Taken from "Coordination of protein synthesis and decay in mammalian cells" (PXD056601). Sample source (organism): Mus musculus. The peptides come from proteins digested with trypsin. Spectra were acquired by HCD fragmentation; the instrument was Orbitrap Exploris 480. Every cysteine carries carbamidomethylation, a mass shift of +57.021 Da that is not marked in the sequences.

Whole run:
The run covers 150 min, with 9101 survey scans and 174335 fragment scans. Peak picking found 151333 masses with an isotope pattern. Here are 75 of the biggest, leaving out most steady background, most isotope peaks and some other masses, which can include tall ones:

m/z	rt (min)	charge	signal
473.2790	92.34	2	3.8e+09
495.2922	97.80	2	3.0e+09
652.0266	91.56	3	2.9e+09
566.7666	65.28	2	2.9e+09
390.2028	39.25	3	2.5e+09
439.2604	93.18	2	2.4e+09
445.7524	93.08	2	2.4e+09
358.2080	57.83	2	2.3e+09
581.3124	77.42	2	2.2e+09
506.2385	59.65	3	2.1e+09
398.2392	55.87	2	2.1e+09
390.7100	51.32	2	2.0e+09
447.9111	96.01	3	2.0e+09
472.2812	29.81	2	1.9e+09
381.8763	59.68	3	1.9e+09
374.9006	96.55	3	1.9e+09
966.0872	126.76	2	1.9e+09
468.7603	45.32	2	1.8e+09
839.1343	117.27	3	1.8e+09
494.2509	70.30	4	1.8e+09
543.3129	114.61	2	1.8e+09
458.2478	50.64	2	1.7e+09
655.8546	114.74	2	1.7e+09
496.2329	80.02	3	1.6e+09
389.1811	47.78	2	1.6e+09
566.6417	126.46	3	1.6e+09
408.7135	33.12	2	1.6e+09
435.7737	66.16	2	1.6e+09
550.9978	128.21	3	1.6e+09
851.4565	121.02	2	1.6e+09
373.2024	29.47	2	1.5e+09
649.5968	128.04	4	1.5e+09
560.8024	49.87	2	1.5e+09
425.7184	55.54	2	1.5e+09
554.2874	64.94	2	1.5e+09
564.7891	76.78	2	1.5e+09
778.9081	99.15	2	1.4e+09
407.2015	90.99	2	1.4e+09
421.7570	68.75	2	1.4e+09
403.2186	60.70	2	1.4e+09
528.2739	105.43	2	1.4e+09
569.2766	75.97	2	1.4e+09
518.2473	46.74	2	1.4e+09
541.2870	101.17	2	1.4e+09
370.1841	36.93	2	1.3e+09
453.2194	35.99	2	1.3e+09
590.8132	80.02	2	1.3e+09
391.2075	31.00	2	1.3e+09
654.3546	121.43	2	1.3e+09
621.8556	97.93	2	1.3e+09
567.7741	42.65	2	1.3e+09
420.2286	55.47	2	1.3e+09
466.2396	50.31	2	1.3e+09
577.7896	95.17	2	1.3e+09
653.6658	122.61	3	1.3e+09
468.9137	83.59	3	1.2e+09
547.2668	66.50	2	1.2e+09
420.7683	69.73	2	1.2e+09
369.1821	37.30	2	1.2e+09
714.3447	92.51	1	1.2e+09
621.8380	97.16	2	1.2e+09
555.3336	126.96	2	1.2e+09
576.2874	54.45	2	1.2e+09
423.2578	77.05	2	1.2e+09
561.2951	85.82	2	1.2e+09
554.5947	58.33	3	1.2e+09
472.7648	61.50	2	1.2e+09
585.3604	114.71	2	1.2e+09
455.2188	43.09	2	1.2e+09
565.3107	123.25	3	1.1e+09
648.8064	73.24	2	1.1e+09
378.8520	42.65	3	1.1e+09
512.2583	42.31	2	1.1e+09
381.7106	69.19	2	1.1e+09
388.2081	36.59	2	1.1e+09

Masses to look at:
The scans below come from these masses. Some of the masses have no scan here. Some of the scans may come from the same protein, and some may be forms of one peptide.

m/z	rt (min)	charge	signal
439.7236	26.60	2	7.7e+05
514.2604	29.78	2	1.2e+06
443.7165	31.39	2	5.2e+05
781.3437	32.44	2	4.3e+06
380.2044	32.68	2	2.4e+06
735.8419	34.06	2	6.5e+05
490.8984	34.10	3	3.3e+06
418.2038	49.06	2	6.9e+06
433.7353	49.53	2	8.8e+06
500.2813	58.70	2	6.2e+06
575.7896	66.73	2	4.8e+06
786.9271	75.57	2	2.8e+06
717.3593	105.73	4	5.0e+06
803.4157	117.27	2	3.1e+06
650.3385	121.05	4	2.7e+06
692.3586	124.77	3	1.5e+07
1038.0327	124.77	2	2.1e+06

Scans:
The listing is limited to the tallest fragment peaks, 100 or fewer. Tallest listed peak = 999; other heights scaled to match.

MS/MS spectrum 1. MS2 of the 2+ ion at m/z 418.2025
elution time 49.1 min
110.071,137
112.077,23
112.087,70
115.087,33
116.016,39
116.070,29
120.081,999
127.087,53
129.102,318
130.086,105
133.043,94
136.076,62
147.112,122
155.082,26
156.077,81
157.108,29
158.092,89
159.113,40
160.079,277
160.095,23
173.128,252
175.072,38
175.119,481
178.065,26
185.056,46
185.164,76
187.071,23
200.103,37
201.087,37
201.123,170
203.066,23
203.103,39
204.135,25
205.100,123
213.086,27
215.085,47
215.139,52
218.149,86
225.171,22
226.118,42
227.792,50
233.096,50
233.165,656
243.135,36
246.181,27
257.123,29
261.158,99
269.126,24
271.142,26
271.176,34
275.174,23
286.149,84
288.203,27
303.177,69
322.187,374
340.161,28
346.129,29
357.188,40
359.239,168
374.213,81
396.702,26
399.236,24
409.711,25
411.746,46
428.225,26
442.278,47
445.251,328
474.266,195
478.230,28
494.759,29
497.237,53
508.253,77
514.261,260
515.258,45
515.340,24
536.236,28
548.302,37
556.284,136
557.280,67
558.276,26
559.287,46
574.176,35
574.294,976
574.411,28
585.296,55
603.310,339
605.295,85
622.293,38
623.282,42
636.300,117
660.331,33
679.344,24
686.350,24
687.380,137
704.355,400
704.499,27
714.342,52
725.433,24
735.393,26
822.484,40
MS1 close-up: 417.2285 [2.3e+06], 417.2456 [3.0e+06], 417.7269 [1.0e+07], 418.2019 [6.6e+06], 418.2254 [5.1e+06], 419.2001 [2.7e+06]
Fragment matches: imm. R-NH3 = 112.087, y1-H2O = 157.108, y1-NH3 = 158.092, y1 = 175.119, a2 = 205.100, b2-H2O = 215.085, b2 = 233.096, y2-NH3 = 271.176, y2 = 288.203, y3 = 359.239, y4 = 474.266, y5-H2O = 585.296, y5 = 603.310, y6-H2O = 686.350, y6 = 704.355
Best candidate: MTEDALR [0.99]

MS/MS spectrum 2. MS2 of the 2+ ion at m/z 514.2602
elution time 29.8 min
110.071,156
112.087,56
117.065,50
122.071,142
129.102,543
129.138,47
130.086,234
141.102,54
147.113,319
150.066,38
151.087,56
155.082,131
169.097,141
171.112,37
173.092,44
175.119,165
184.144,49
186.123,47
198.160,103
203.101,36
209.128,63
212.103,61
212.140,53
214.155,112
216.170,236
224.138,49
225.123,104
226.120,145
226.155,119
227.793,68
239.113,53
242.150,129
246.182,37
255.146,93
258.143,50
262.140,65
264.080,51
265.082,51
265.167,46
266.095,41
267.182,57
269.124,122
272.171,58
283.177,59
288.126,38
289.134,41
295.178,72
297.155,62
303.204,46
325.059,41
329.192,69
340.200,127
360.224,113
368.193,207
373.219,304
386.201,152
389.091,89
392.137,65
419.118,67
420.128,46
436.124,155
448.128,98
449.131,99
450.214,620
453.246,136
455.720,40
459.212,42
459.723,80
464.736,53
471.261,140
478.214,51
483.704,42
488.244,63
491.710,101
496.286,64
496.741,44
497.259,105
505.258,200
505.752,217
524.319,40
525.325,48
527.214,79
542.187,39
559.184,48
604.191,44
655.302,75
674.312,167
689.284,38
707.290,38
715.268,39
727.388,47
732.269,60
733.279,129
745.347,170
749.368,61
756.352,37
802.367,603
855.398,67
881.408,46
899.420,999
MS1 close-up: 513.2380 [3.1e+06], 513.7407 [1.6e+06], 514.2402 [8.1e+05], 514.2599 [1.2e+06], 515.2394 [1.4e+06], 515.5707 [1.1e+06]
Fragment matches: imm. R-NH3 = 112.087, y1 = 175.119, a2 = 198.160, b2-NH3 = 209.128, int PGA = 226.120, b2 = 226.155, y2-NH3 = 255.146, b3-H2O = 265.167, y2 = 272.171, b3 = 283.177, y3 = 373.219, y9²⁺ = 450.214, y4 = 488.244, precursor-H2O²⁺ = 505.258, precursor-NH3²⁺ = 505.752, b7 = 655.302, y6 = 674.312, y7 = 745.347, b8 = 756.352, y8 = 802.367, y9-H2O = 881.408, y9 = 899.420
Best candidate: KPGAGEDTPR [0.99]

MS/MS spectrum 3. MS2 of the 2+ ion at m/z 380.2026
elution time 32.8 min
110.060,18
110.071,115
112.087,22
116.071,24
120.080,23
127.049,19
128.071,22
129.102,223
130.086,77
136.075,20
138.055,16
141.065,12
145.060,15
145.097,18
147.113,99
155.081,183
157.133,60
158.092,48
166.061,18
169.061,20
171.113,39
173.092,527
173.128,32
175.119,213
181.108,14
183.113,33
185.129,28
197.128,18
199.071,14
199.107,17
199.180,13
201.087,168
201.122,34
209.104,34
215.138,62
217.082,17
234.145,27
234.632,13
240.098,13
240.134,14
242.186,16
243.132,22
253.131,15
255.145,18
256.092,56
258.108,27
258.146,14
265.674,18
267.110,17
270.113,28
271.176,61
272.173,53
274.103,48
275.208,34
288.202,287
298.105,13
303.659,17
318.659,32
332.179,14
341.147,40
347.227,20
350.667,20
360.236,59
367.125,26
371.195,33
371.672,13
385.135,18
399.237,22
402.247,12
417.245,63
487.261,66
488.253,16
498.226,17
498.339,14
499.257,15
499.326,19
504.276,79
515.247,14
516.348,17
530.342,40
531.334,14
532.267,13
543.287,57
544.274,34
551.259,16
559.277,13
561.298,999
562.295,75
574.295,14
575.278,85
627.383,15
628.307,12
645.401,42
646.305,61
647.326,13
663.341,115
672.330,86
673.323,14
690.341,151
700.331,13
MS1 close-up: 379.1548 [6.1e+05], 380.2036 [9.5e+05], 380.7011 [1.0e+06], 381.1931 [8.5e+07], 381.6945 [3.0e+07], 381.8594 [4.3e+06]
Fragment matches: imm. R-NH3 = 112.087, a2 = 157.133, y1-NH3 = 158.092, y1 = 175.119, b2 = 185.129, y2-NH3 = 255.145, y2 = 272.173, precursor-H2O²⁺ = 371.195, y4 = 488.253, y5 = 575.278, y6-H2O = 628.307, y6 = 646.305
Best candidate: LASSEPR [0.90]

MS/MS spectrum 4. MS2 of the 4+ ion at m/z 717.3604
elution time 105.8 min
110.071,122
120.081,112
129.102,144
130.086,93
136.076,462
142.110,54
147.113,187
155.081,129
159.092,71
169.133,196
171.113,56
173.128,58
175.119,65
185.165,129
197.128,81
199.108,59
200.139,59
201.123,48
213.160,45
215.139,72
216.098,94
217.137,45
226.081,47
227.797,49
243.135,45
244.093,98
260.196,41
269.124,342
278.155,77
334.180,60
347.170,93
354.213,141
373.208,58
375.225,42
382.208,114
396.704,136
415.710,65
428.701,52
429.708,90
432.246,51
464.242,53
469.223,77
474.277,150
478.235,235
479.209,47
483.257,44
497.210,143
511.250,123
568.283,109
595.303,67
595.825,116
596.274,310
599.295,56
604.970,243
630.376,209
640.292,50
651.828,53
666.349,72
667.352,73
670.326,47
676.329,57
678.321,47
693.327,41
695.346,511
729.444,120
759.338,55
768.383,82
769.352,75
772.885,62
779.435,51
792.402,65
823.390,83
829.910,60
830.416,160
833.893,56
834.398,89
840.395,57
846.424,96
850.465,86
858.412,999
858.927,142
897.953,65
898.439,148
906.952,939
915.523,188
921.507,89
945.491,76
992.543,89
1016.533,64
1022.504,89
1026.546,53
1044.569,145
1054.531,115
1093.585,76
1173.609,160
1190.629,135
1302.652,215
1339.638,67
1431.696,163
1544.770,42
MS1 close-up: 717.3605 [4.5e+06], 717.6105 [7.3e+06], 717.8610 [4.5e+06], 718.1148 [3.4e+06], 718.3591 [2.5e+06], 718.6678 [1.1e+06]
Fragment matches: imm. H = 110.071, y1-H2O = 129.102, y1-NH3 = 130.086, imm. Y = 136.076, y1 = 147.113, int PG = 155.081, imm. W = 159.092, int PV-CO = 169.133, int PV = 197.128, int LE-CO = 215.139, int LE = 243.135, int PGN = 269.124, y2 = 278.155, int PGNL = 382.208, b8²⁺ = 429.708, y4 = 474.277, b9²⁺ = 478.235, b5 = 497.210, int PGNLE = 511.250, a6 = 568.283, b6 = 596.274, y15³⁺ = 604.970, y5 = 630.376, int PGNLEE = 640.292, y10²⁺ = 651.828, a7 = 667.352, b7-NH3 = 678.321, b7 = 695.346, y6 = 729.444, y12²⁺ = 772.885, y13²⁺ = 829.910, a8 = 830.416, b8-H2O = 840.395, b8 = 858.412, y15-H2O²⁺ = 897.953, y15-NH3²⁺ = 898.439, y15²⁺ = 906.952, y7 = 915.523, y8-H2O = 1026.546, y8 = 1044.569, b10 = 1054.531, y9 = 1173.609, y10 = 1302.652, y11 = 1431.696, y12 = 1544.770
Best candidate: SNASHVVYPVPGNLEEEEWVRPVMK [0.99]

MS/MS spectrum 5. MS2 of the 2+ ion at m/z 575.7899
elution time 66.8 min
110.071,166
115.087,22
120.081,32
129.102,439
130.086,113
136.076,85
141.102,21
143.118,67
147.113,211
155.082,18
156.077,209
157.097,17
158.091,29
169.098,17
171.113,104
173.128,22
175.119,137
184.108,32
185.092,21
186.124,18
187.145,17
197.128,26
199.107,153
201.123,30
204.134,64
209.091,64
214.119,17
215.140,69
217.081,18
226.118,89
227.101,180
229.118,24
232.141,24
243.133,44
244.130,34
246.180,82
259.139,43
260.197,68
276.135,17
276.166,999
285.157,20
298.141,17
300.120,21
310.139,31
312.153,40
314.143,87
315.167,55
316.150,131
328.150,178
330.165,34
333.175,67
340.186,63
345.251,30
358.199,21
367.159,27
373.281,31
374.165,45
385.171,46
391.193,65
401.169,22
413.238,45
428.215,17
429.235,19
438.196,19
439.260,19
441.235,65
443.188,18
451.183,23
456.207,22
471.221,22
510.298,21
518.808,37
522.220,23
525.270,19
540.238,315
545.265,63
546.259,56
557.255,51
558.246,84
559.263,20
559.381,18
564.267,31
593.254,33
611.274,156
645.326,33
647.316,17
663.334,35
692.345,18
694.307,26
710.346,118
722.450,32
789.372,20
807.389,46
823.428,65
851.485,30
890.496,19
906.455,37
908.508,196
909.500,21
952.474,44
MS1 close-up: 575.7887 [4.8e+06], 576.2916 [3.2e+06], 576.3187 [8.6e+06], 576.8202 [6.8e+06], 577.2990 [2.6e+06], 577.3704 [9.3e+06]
Fragment matches: imm. H = 110.071, y1 = 156.077, a2 = 171.113, b2 = 199.107, int APE = 298.141, b3-H2O = 310.139, y3 = 314.143, b3 = 328.150, int PEI = 340.186, int APES = 385.171, a4 = 413.238, b4 = 441.235, y4 = 443.188, y10²⁺ = 525.270, y5 = 540.238, y6 = 611.274, y7-H2O = 692.345, y7 = 710.346, y8 = 823.428, b9-H2O = 906.455, y9 = 952.474
Best candidate: TPEIVAPESAH [0.99]

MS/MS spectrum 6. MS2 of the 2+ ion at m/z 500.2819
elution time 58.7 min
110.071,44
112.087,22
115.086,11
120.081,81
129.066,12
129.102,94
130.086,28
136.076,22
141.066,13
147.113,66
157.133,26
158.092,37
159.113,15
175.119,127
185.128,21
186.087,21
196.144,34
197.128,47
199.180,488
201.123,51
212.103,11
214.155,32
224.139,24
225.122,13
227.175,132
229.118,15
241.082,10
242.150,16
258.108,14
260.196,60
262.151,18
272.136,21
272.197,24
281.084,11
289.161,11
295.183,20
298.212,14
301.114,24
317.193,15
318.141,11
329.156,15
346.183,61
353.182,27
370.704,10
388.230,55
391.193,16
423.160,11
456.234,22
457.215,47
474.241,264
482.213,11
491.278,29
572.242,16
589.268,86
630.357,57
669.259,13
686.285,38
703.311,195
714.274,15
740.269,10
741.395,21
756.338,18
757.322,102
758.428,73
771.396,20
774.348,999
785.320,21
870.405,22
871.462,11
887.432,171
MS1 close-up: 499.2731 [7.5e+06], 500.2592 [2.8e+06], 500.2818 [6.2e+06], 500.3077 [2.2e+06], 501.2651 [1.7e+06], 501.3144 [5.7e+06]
Fragment matches: imm. R-NH3 = 112.087, y1-NH3 = 158.092, y1 = 175.119, a2 = 214.155, b2-H2O = 224.139, b2-NH3 = 225.122, b2 = 242.150, y3 = 317.193, b3-NH3 = 353.182, y7-H2O²⁺ = 370.704, y4 = 388.230, precursor-H2O²⁺ = 491.278, y6 = 630.357, y7-NH3 = 741.395
Best candidate: QLQEIAAAR [0.90]

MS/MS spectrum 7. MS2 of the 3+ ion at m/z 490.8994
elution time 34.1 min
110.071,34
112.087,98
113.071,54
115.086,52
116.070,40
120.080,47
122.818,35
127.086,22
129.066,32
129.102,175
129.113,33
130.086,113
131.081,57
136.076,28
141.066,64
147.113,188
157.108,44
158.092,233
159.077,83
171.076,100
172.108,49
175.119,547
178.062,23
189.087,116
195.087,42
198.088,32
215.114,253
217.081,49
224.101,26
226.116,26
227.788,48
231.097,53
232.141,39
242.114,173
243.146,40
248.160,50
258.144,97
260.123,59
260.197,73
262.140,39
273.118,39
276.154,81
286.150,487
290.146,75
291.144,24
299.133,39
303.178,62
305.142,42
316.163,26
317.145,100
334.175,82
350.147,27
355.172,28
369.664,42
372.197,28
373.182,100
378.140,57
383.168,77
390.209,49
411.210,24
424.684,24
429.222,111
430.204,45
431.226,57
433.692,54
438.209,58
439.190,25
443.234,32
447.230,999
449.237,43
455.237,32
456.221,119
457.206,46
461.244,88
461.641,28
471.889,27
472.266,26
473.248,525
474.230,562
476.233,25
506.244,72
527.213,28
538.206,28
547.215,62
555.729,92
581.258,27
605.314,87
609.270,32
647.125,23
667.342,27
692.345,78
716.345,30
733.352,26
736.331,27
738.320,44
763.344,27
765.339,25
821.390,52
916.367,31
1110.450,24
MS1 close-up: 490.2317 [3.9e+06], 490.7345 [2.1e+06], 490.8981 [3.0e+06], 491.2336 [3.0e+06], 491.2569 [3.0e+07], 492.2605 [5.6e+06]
Fragment matches: imm. H = 110.071, imm. R-NH3 = 112.087, y2-NH3²⁺ = 116.070, y1-H2O = 129.102, imm. R = 129.113, y1-NH3 = 130.086, y1 = 147.113, b2 = 195.087, y2 = 248.160, b5²⁺ = 305.142, b6²⁺ = 369.664, b7-H2O²⁺ = 424.684, b7²⁺ = 433.692, y11³⁺ = 471.889, b9-NH3²⁺ = 547.215, b9²⁺ = 555.729, y5 = 605.314, b5 = 609.270, y6-NH3 = 716.345, b6 = 738.320, b9 = 1110.450
Best candidate: GHREEEQEDLTK [0.90]

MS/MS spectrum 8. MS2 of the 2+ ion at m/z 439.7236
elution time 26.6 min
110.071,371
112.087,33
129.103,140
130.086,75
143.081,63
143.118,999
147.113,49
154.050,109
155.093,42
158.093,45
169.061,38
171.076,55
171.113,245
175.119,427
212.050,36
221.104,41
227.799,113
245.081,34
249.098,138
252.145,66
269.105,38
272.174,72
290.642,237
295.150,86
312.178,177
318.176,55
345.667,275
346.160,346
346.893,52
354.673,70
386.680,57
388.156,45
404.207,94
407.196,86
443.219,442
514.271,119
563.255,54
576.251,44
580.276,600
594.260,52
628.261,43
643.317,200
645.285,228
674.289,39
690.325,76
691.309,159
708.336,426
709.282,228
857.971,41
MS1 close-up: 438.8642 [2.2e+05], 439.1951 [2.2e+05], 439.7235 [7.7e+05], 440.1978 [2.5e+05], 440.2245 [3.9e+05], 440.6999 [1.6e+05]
Fragment matches: imm. H = 110.071, imm. R-NH3 = 112.087, a2 = 143.118, y1-NH3 = 158.093, b2 = 171.113, y1 = 175.119, int HM = 269.105, y4²⁺ = 290.642, y2-NH3 = 295.150, y2 = 312.178, y5-NH3²⁺ = 346.160, y5²⁺ = 354.673, y6²⁺ = 404.207, y3 = 443.219, y4-NH3 = 563.255, y4 = 580.276, y5-NH3 = 691.309, y5 = 708.336
Best candidate: AVQHMHR [0.99]

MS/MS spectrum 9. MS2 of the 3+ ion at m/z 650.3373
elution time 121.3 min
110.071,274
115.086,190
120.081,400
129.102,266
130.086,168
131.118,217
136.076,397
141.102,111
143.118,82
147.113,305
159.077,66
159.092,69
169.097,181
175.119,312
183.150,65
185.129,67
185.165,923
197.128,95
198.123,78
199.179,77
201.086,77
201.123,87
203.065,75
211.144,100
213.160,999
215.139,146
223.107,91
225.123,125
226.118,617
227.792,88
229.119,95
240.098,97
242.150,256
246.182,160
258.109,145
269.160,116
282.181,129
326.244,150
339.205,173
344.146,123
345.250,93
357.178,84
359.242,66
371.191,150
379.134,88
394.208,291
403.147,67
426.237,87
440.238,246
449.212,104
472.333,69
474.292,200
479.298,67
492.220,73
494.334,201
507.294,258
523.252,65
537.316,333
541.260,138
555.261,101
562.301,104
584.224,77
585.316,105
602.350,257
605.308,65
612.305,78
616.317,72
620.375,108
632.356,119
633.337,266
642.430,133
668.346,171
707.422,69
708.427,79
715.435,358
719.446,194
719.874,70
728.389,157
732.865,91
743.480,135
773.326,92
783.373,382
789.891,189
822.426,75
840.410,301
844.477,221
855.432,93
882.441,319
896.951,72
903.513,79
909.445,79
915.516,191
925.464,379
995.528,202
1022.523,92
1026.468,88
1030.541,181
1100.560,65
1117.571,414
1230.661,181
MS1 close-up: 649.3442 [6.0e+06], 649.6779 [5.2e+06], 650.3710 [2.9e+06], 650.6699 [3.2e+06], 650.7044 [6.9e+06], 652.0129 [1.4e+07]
Fragment matches: none made
Best candidate: no peptide assigned

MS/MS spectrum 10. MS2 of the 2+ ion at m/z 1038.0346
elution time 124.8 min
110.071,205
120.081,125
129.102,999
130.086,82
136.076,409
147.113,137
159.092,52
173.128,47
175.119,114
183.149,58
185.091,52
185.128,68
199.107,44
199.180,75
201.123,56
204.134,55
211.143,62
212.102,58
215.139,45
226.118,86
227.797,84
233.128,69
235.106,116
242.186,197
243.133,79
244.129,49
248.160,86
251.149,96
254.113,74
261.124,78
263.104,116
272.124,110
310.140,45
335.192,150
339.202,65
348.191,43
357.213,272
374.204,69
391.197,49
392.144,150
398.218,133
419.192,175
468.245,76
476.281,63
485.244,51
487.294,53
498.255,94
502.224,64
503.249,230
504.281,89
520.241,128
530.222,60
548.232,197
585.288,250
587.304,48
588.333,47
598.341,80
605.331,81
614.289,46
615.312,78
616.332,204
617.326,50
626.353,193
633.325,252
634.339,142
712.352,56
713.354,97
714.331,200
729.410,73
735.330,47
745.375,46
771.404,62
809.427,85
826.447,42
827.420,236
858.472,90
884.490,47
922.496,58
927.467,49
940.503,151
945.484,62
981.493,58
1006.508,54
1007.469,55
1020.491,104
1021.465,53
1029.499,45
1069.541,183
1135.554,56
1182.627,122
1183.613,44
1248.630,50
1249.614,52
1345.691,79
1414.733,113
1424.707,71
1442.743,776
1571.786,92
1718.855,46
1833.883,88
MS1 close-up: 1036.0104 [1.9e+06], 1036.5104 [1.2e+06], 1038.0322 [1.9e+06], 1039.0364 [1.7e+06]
Fragment matches: imm. F = 120.081, y1-H2O = 129.102, y1-NH3 = 130.086, imm. Y = 136.076, y1 = 147.113, int LE-CO = 215.139, int PY-CO = 233.128, int DF-CO = 235.106, b2 = 242.186, int LE = 243.133, int KD = 244.129, y2 = 248.160, int PY = 261.124, int DF = 263.104, y3 = 335.192, b3-H2O = 339.202, b3 = 357.213, int PYL = 374.204, int KDF = 391.197, int DFE = 392.144, y4 = 498.255, int EPYL = 503.249, b4 = 504.281, int KDFE = 520.241, y5 = 585.288, a5 = 605.331, b5-H2O = 615.312, int PYLEI = 616.332, b5 = 633.325, b6-NH3 = 713.354, y6 = 714.331, y7 = 827.420, y8-H2O = 922.496, y8 = 940.503, y16²⁺ = 981.493, y9 = 1069.541, y10 = 1182.627, y11 = 1345.691, y12 = 1442.743, y13 = 1571.786, y14 = 1718.855, y15 = 1833.883
Best candidate: LKDFEPYLEILESYSTK [0.99]

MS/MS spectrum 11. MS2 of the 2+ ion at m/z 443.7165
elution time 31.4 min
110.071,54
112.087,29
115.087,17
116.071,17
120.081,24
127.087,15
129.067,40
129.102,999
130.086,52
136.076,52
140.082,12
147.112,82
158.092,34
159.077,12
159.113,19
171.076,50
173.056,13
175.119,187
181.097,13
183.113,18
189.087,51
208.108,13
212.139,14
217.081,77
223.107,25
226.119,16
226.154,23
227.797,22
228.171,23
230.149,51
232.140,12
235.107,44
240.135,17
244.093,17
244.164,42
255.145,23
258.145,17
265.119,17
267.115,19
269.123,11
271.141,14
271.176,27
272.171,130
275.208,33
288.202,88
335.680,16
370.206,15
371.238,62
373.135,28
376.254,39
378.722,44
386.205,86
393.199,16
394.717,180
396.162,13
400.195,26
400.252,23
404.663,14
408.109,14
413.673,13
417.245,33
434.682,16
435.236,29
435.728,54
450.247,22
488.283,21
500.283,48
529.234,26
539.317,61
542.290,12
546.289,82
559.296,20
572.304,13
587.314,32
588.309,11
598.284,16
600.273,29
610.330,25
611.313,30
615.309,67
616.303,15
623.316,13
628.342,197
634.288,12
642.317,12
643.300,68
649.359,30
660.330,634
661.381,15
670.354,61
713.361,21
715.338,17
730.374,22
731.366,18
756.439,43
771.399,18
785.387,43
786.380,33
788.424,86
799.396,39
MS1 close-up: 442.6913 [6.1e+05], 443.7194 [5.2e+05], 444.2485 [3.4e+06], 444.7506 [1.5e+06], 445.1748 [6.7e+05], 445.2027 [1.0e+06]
Fragment matches: y1-H2O = 129.102, y1-NH3 = 130.086, imm. Y = 136.076, y1 = 147.112, a2 = 189.087, b2 = 217.081, y2 = 275.208, y5²⁺ = 335.680, y3 = 376.254, y6²⁺ = 393.199, y4 = 539.317, y5 = 670.354, y6 = 785.387
Best candidate: TDMYTKK [0.90]
Probably co-isolated: MKQEPVR/2 at m/z 444.24, with y1 = 175.119, y3 = 371.238, y4 = 500.283, y5 = 628.342, b6 = 713.361, y6 = 756.439

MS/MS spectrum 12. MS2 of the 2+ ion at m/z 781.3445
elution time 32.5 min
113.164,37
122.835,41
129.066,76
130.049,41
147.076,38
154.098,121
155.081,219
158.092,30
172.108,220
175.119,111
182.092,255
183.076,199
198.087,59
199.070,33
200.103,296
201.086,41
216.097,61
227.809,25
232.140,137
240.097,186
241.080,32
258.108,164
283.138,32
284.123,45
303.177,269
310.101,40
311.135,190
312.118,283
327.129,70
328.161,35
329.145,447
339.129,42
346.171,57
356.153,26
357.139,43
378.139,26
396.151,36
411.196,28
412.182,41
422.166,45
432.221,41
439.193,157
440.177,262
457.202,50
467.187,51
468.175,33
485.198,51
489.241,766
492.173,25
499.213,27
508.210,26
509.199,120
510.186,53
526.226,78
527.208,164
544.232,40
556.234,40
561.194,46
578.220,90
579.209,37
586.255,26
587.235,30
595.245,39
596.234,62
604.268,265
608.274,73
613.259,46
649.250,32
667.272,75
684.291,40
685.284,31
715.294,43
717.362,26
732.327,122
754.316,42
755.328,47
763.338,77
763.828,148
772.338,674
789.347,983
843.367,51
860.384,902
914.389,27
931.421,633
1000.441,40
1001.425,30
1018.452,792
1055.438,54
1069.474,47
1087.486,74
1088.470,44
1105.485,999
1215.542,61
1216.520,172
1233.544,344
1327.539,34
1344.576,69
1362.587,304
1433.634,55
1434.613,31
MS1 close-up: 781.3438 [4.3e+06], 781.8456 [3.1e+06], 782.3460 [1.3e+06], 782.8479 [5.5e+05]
Fragment matches: int AG = 129.066, y1-NH3 = 158.092, a2 = 172.108, y1 = 175.119, b2-H2O = 182.092, b2-NH3 = 183.076, int QS-H2O = 198.087, b2 = 200.103, int AE = 201.086, int QS = 216.097, y2 = 232.140, int EQ-H2O = 240.097, int EQ = 258.108, y3 = 303.177, b3-H2O = 311.135, b3-NH3 = 312.118, int AAGQ = 328.161, b3 = 329.145, y4 = 432.221, b4-H2O = 439.193, b4-NH3 = 440.177, b4 = 457.202, y5 = 489.241, b5-H2O = 526.226, b5-NH3 = 527.208, b5 = 544.232, y6-H2O = 586.255, y6-NH3 = 587.235, y6 = 604.268, y13-H2O²⁺ = 608.274, b6-H2O = 613.259, b7-H2O = 684.291, b7-NH3 = 685.284, y7-NH3 = 715.294, y7 = 732.327, b8-H2O = 755.328, precursor-H2O²⁺ = 772.338, y8 = 789.347, y9 = 860.384, y10-NH3 = 914.389, y10 = 931.421, y11-H2O = 1000.441, y11-NH3 = 1001.425, y11 = 1018.452, b11-H2O = 1055.438, y12 = 1105.485, y13-H2O = 1215.542, y13-NH3 = 1216.520, y13 = 1233.544, y14-H2O = 1344.576, y14 = 1362.587, y15 = 1433.634
Best candidate: QAEQSSAAGQDGEAGR [0.99]

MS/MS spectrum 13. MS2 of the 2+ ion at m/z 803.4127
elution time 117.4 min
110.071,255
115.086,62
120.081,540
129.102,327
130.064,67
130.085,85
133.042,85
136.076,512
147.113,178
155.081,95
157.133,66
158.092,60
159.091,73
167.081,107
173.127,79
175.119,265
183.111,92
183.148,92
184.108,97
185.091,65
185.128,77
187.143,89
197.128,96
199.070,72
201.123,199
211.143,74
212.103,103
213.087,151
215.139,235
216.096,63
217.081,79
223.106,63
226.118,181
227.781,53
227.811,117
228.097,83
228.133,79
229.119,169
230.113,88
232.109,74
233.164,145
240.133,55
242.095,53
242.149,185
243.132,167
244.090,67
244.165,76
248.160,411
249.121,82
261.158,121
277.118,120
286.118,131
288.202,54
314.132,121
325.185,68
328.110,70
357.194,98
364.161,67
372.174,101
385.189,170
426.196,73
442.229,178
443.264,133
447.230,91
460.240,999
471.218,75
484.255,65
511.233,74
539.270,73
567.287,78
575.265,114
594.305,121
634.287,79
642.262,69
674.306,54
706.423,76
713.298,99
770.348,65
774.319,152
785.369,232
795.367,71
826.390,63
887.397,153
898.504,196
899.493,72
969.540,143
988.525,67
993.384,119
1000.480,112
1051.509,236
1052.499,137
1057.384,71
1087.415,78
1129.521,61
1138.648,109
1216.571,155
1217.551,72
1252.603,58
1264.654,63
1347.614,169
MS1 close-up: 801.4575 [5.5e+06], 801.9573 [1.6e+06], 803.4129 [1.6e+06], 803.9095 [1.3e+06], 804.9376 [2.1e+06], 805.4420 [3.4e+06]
Fragment matches: imm. F = 120.081, y1-H2O = 129.102, y1-NH3 = 130.085, imm. C(cam) = 133.042, y1 = 147.113, b3 = 242.149, y3 = 364.161, y4 = 511.233, y5 = 642.262, y6 = 713.298, y7 = 826.390, y9 = 1051.509
Best candidate: AGLLAEPQIAMFCGK [0.90]

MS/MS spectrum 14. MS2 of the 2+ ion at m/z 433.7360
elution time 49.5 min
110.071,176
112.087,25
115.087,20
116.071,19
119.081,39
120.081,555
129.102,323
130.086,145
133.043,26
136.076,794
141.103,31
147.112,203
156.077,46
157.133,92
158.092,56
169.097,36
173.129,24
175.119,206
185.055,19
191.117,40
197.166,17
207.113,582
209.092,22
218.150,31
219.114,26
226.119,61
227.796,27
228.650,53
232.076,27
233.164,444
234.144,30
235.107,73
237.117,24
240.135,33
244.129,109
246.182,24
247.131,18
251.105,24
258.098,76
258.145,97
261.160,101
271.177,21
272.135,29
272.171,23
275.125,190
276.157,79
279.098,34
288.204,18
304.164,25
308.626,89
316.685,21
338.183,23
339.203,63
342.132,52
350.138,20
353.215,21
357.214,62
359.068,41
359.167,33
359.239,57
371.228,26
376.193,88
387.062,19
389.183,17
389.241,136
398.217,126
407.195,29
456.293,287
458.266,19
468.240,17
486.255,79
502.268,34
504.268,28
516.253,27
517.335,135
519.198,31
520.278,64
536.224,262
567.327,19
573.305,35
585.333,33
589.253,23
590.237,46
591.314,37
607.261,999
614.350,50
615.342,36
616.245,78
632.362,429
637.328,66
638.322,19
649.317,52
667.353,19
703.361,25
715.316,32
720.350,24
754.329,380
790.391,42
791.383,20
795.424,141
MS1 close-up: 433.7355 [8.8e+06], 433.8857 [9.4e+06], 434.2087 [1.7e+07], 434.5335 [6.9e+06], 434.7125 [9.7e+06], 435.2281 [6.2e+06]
Fragment matches: y1-H2O = 129.102, y1-NH3 = 130.086, imm. Y = 136.076, y1 = 147.112, a2 = 207.113, b2 = 235.107, y2-H2O = 258.145, y2 = 276.157, y5²⁺ = 316.685, b3 = 350.138, int DIK = 357.214, int IKE = 371.228, y6²⁺ = 398.217, int DIKE = 486.255, y4 = 517.335, int YDIK = 520.278, b5-H2O = 573.305, b5 = 591.314, y5-H2O = 614.350, y5-NH3 = 615.342, y5 = 632.362, b6 = 720.350, y6 = 795.424
Best candidate: AYDIKEK [0.75]; AYDKIEK [0.20]
Probably co-isolated: HHPEDVEPALR/3 at m/z 433.89, with y1 = 175.119, b2 = 275.125, y2 = 288.204, y3 = 359.239, y4 = 456.293, y5 = 585.333, b5 = 616.245, b6 = 715.316

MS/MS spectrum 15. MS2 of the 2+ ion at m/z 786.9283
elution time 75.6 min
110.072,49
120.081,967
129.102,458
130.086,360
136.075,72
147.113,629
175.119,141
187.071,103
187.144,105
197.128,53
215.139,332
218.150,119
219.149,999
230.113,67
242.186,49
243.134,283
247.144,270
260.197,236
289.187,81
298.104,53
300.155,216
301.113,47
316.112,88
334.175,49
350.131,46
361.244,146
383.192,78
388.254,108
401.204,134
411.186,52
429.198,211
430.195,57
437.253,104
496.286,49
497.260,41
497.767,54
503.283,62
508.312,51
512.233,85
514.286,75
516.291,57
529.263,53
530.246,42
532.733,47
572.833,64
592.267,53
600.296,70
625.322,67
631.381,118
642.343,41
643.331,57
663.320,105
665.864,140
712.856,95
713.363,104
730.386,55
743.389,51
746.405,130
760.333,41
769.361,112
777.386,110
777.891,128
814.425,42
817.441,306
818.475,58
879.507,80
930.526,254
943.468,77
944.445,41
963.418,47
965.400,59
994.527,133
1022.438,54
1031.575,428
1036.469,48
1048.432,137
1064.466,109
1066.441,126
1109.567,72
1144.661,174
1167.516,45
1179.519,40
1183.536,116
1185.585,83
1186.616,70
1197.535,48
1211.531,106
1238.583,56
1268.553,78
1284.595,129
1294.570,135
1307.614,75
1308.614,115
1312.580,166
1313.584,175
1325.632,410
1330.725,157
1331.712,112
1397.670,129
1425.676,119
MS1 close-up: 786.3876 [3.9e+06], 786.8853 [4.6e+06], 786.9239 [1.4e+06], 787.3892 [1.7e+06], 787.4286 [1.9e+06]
Fragment matches: y1-H2O = 129.102, y1-NH3 = 130.086, y1 = 147.113, a2 = 215.139, y2 = 218.150, b2 = 243.134, y3 = 289.187, int EGE-H2O = 298.104, b3 = 300.155, int EGE = 316.112, y4 = 388.254, a4 = 401.204, b4-H2O = 411.186, b4 = 429.198, int ADKD = 430.195, y5 = 503.283, y10²⁺ = 516.291, y11²⁺ = 572.833, b6-H2O = 625.322, y6 = 631.381, b6 = 643.331, y13²⁺ = 665.864, y14²⁺ = 730.386, y7 = 746.405, y8 = 817.441, y9 = 930.526, y10 = 1031.575, y11 = 1144.661, y13 = 1330.725
Best candidate: LEGELTLADKDVAAK [0.75]

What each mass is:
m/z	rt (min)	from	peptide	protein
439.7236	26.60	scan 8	AVQHMHR	Gak
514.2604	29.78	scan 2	KPGAGEDTPR	Gak
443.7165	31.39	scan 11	TDMYTKK	Smarcc2
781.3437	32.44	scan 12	QAEQSSAAGQDGEAGR	Pno1
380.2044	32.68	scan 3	LASSEPR	Otud7b (or a close relative)
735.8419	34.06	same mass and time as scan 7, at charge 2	GHREEEQEDLTK	Smarcc2
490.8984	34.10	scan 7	GHREEEQEDLTK	Smarcc2
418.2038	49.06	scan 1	MTEDALR	Gatad2b
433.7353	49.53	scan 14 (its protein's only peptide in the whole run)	AYDIKEK (uncertain)	Ddo, if the peptide is right (rests on one peptide)
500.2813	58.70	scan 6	QLQEIAAAR	Gak
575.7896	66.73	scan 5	TPEIVAPESAH	Sgpl1
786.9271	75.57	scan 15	LEGELTLADKDVAAK (uncertain)	-
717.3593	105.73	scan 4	SNASHVVYPVPGNLEEEEWVRPVMK	Smarcc2
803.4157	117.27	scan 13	AGLLAEPQIAMFCGK	App
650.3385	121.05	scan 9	unlabelled	-
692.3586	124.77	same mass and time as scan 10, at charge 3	LKDFEPYLEILESYSTK	Sgpl1
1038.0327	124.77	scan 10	LKDFEPYLEILESYSTK	Sgpl1

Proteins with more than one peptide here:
- Scans 2, 6 and 8: 3 peptides of Cyclin-G-associated kinase (Gak, Q99KY4). These scans cover residues 158-164, 312-320 and 840-849 of its 1305 residues.
- Scans 4, 7 and 11: 3 peptides of SWI/SNF complex subunit SMARCC2 (Smarcc2, Q6PDG5). These scans cover residues 172-196, 330-341 and 579-585 of its 1213 residues.
- Scans 5 and 10: 2 peptides of Sphingosine-1-phosphate lyase 1 (Sgpl1, Q8R0X7). These scans cover residues 9-25 and 232-242 of its 568 residues.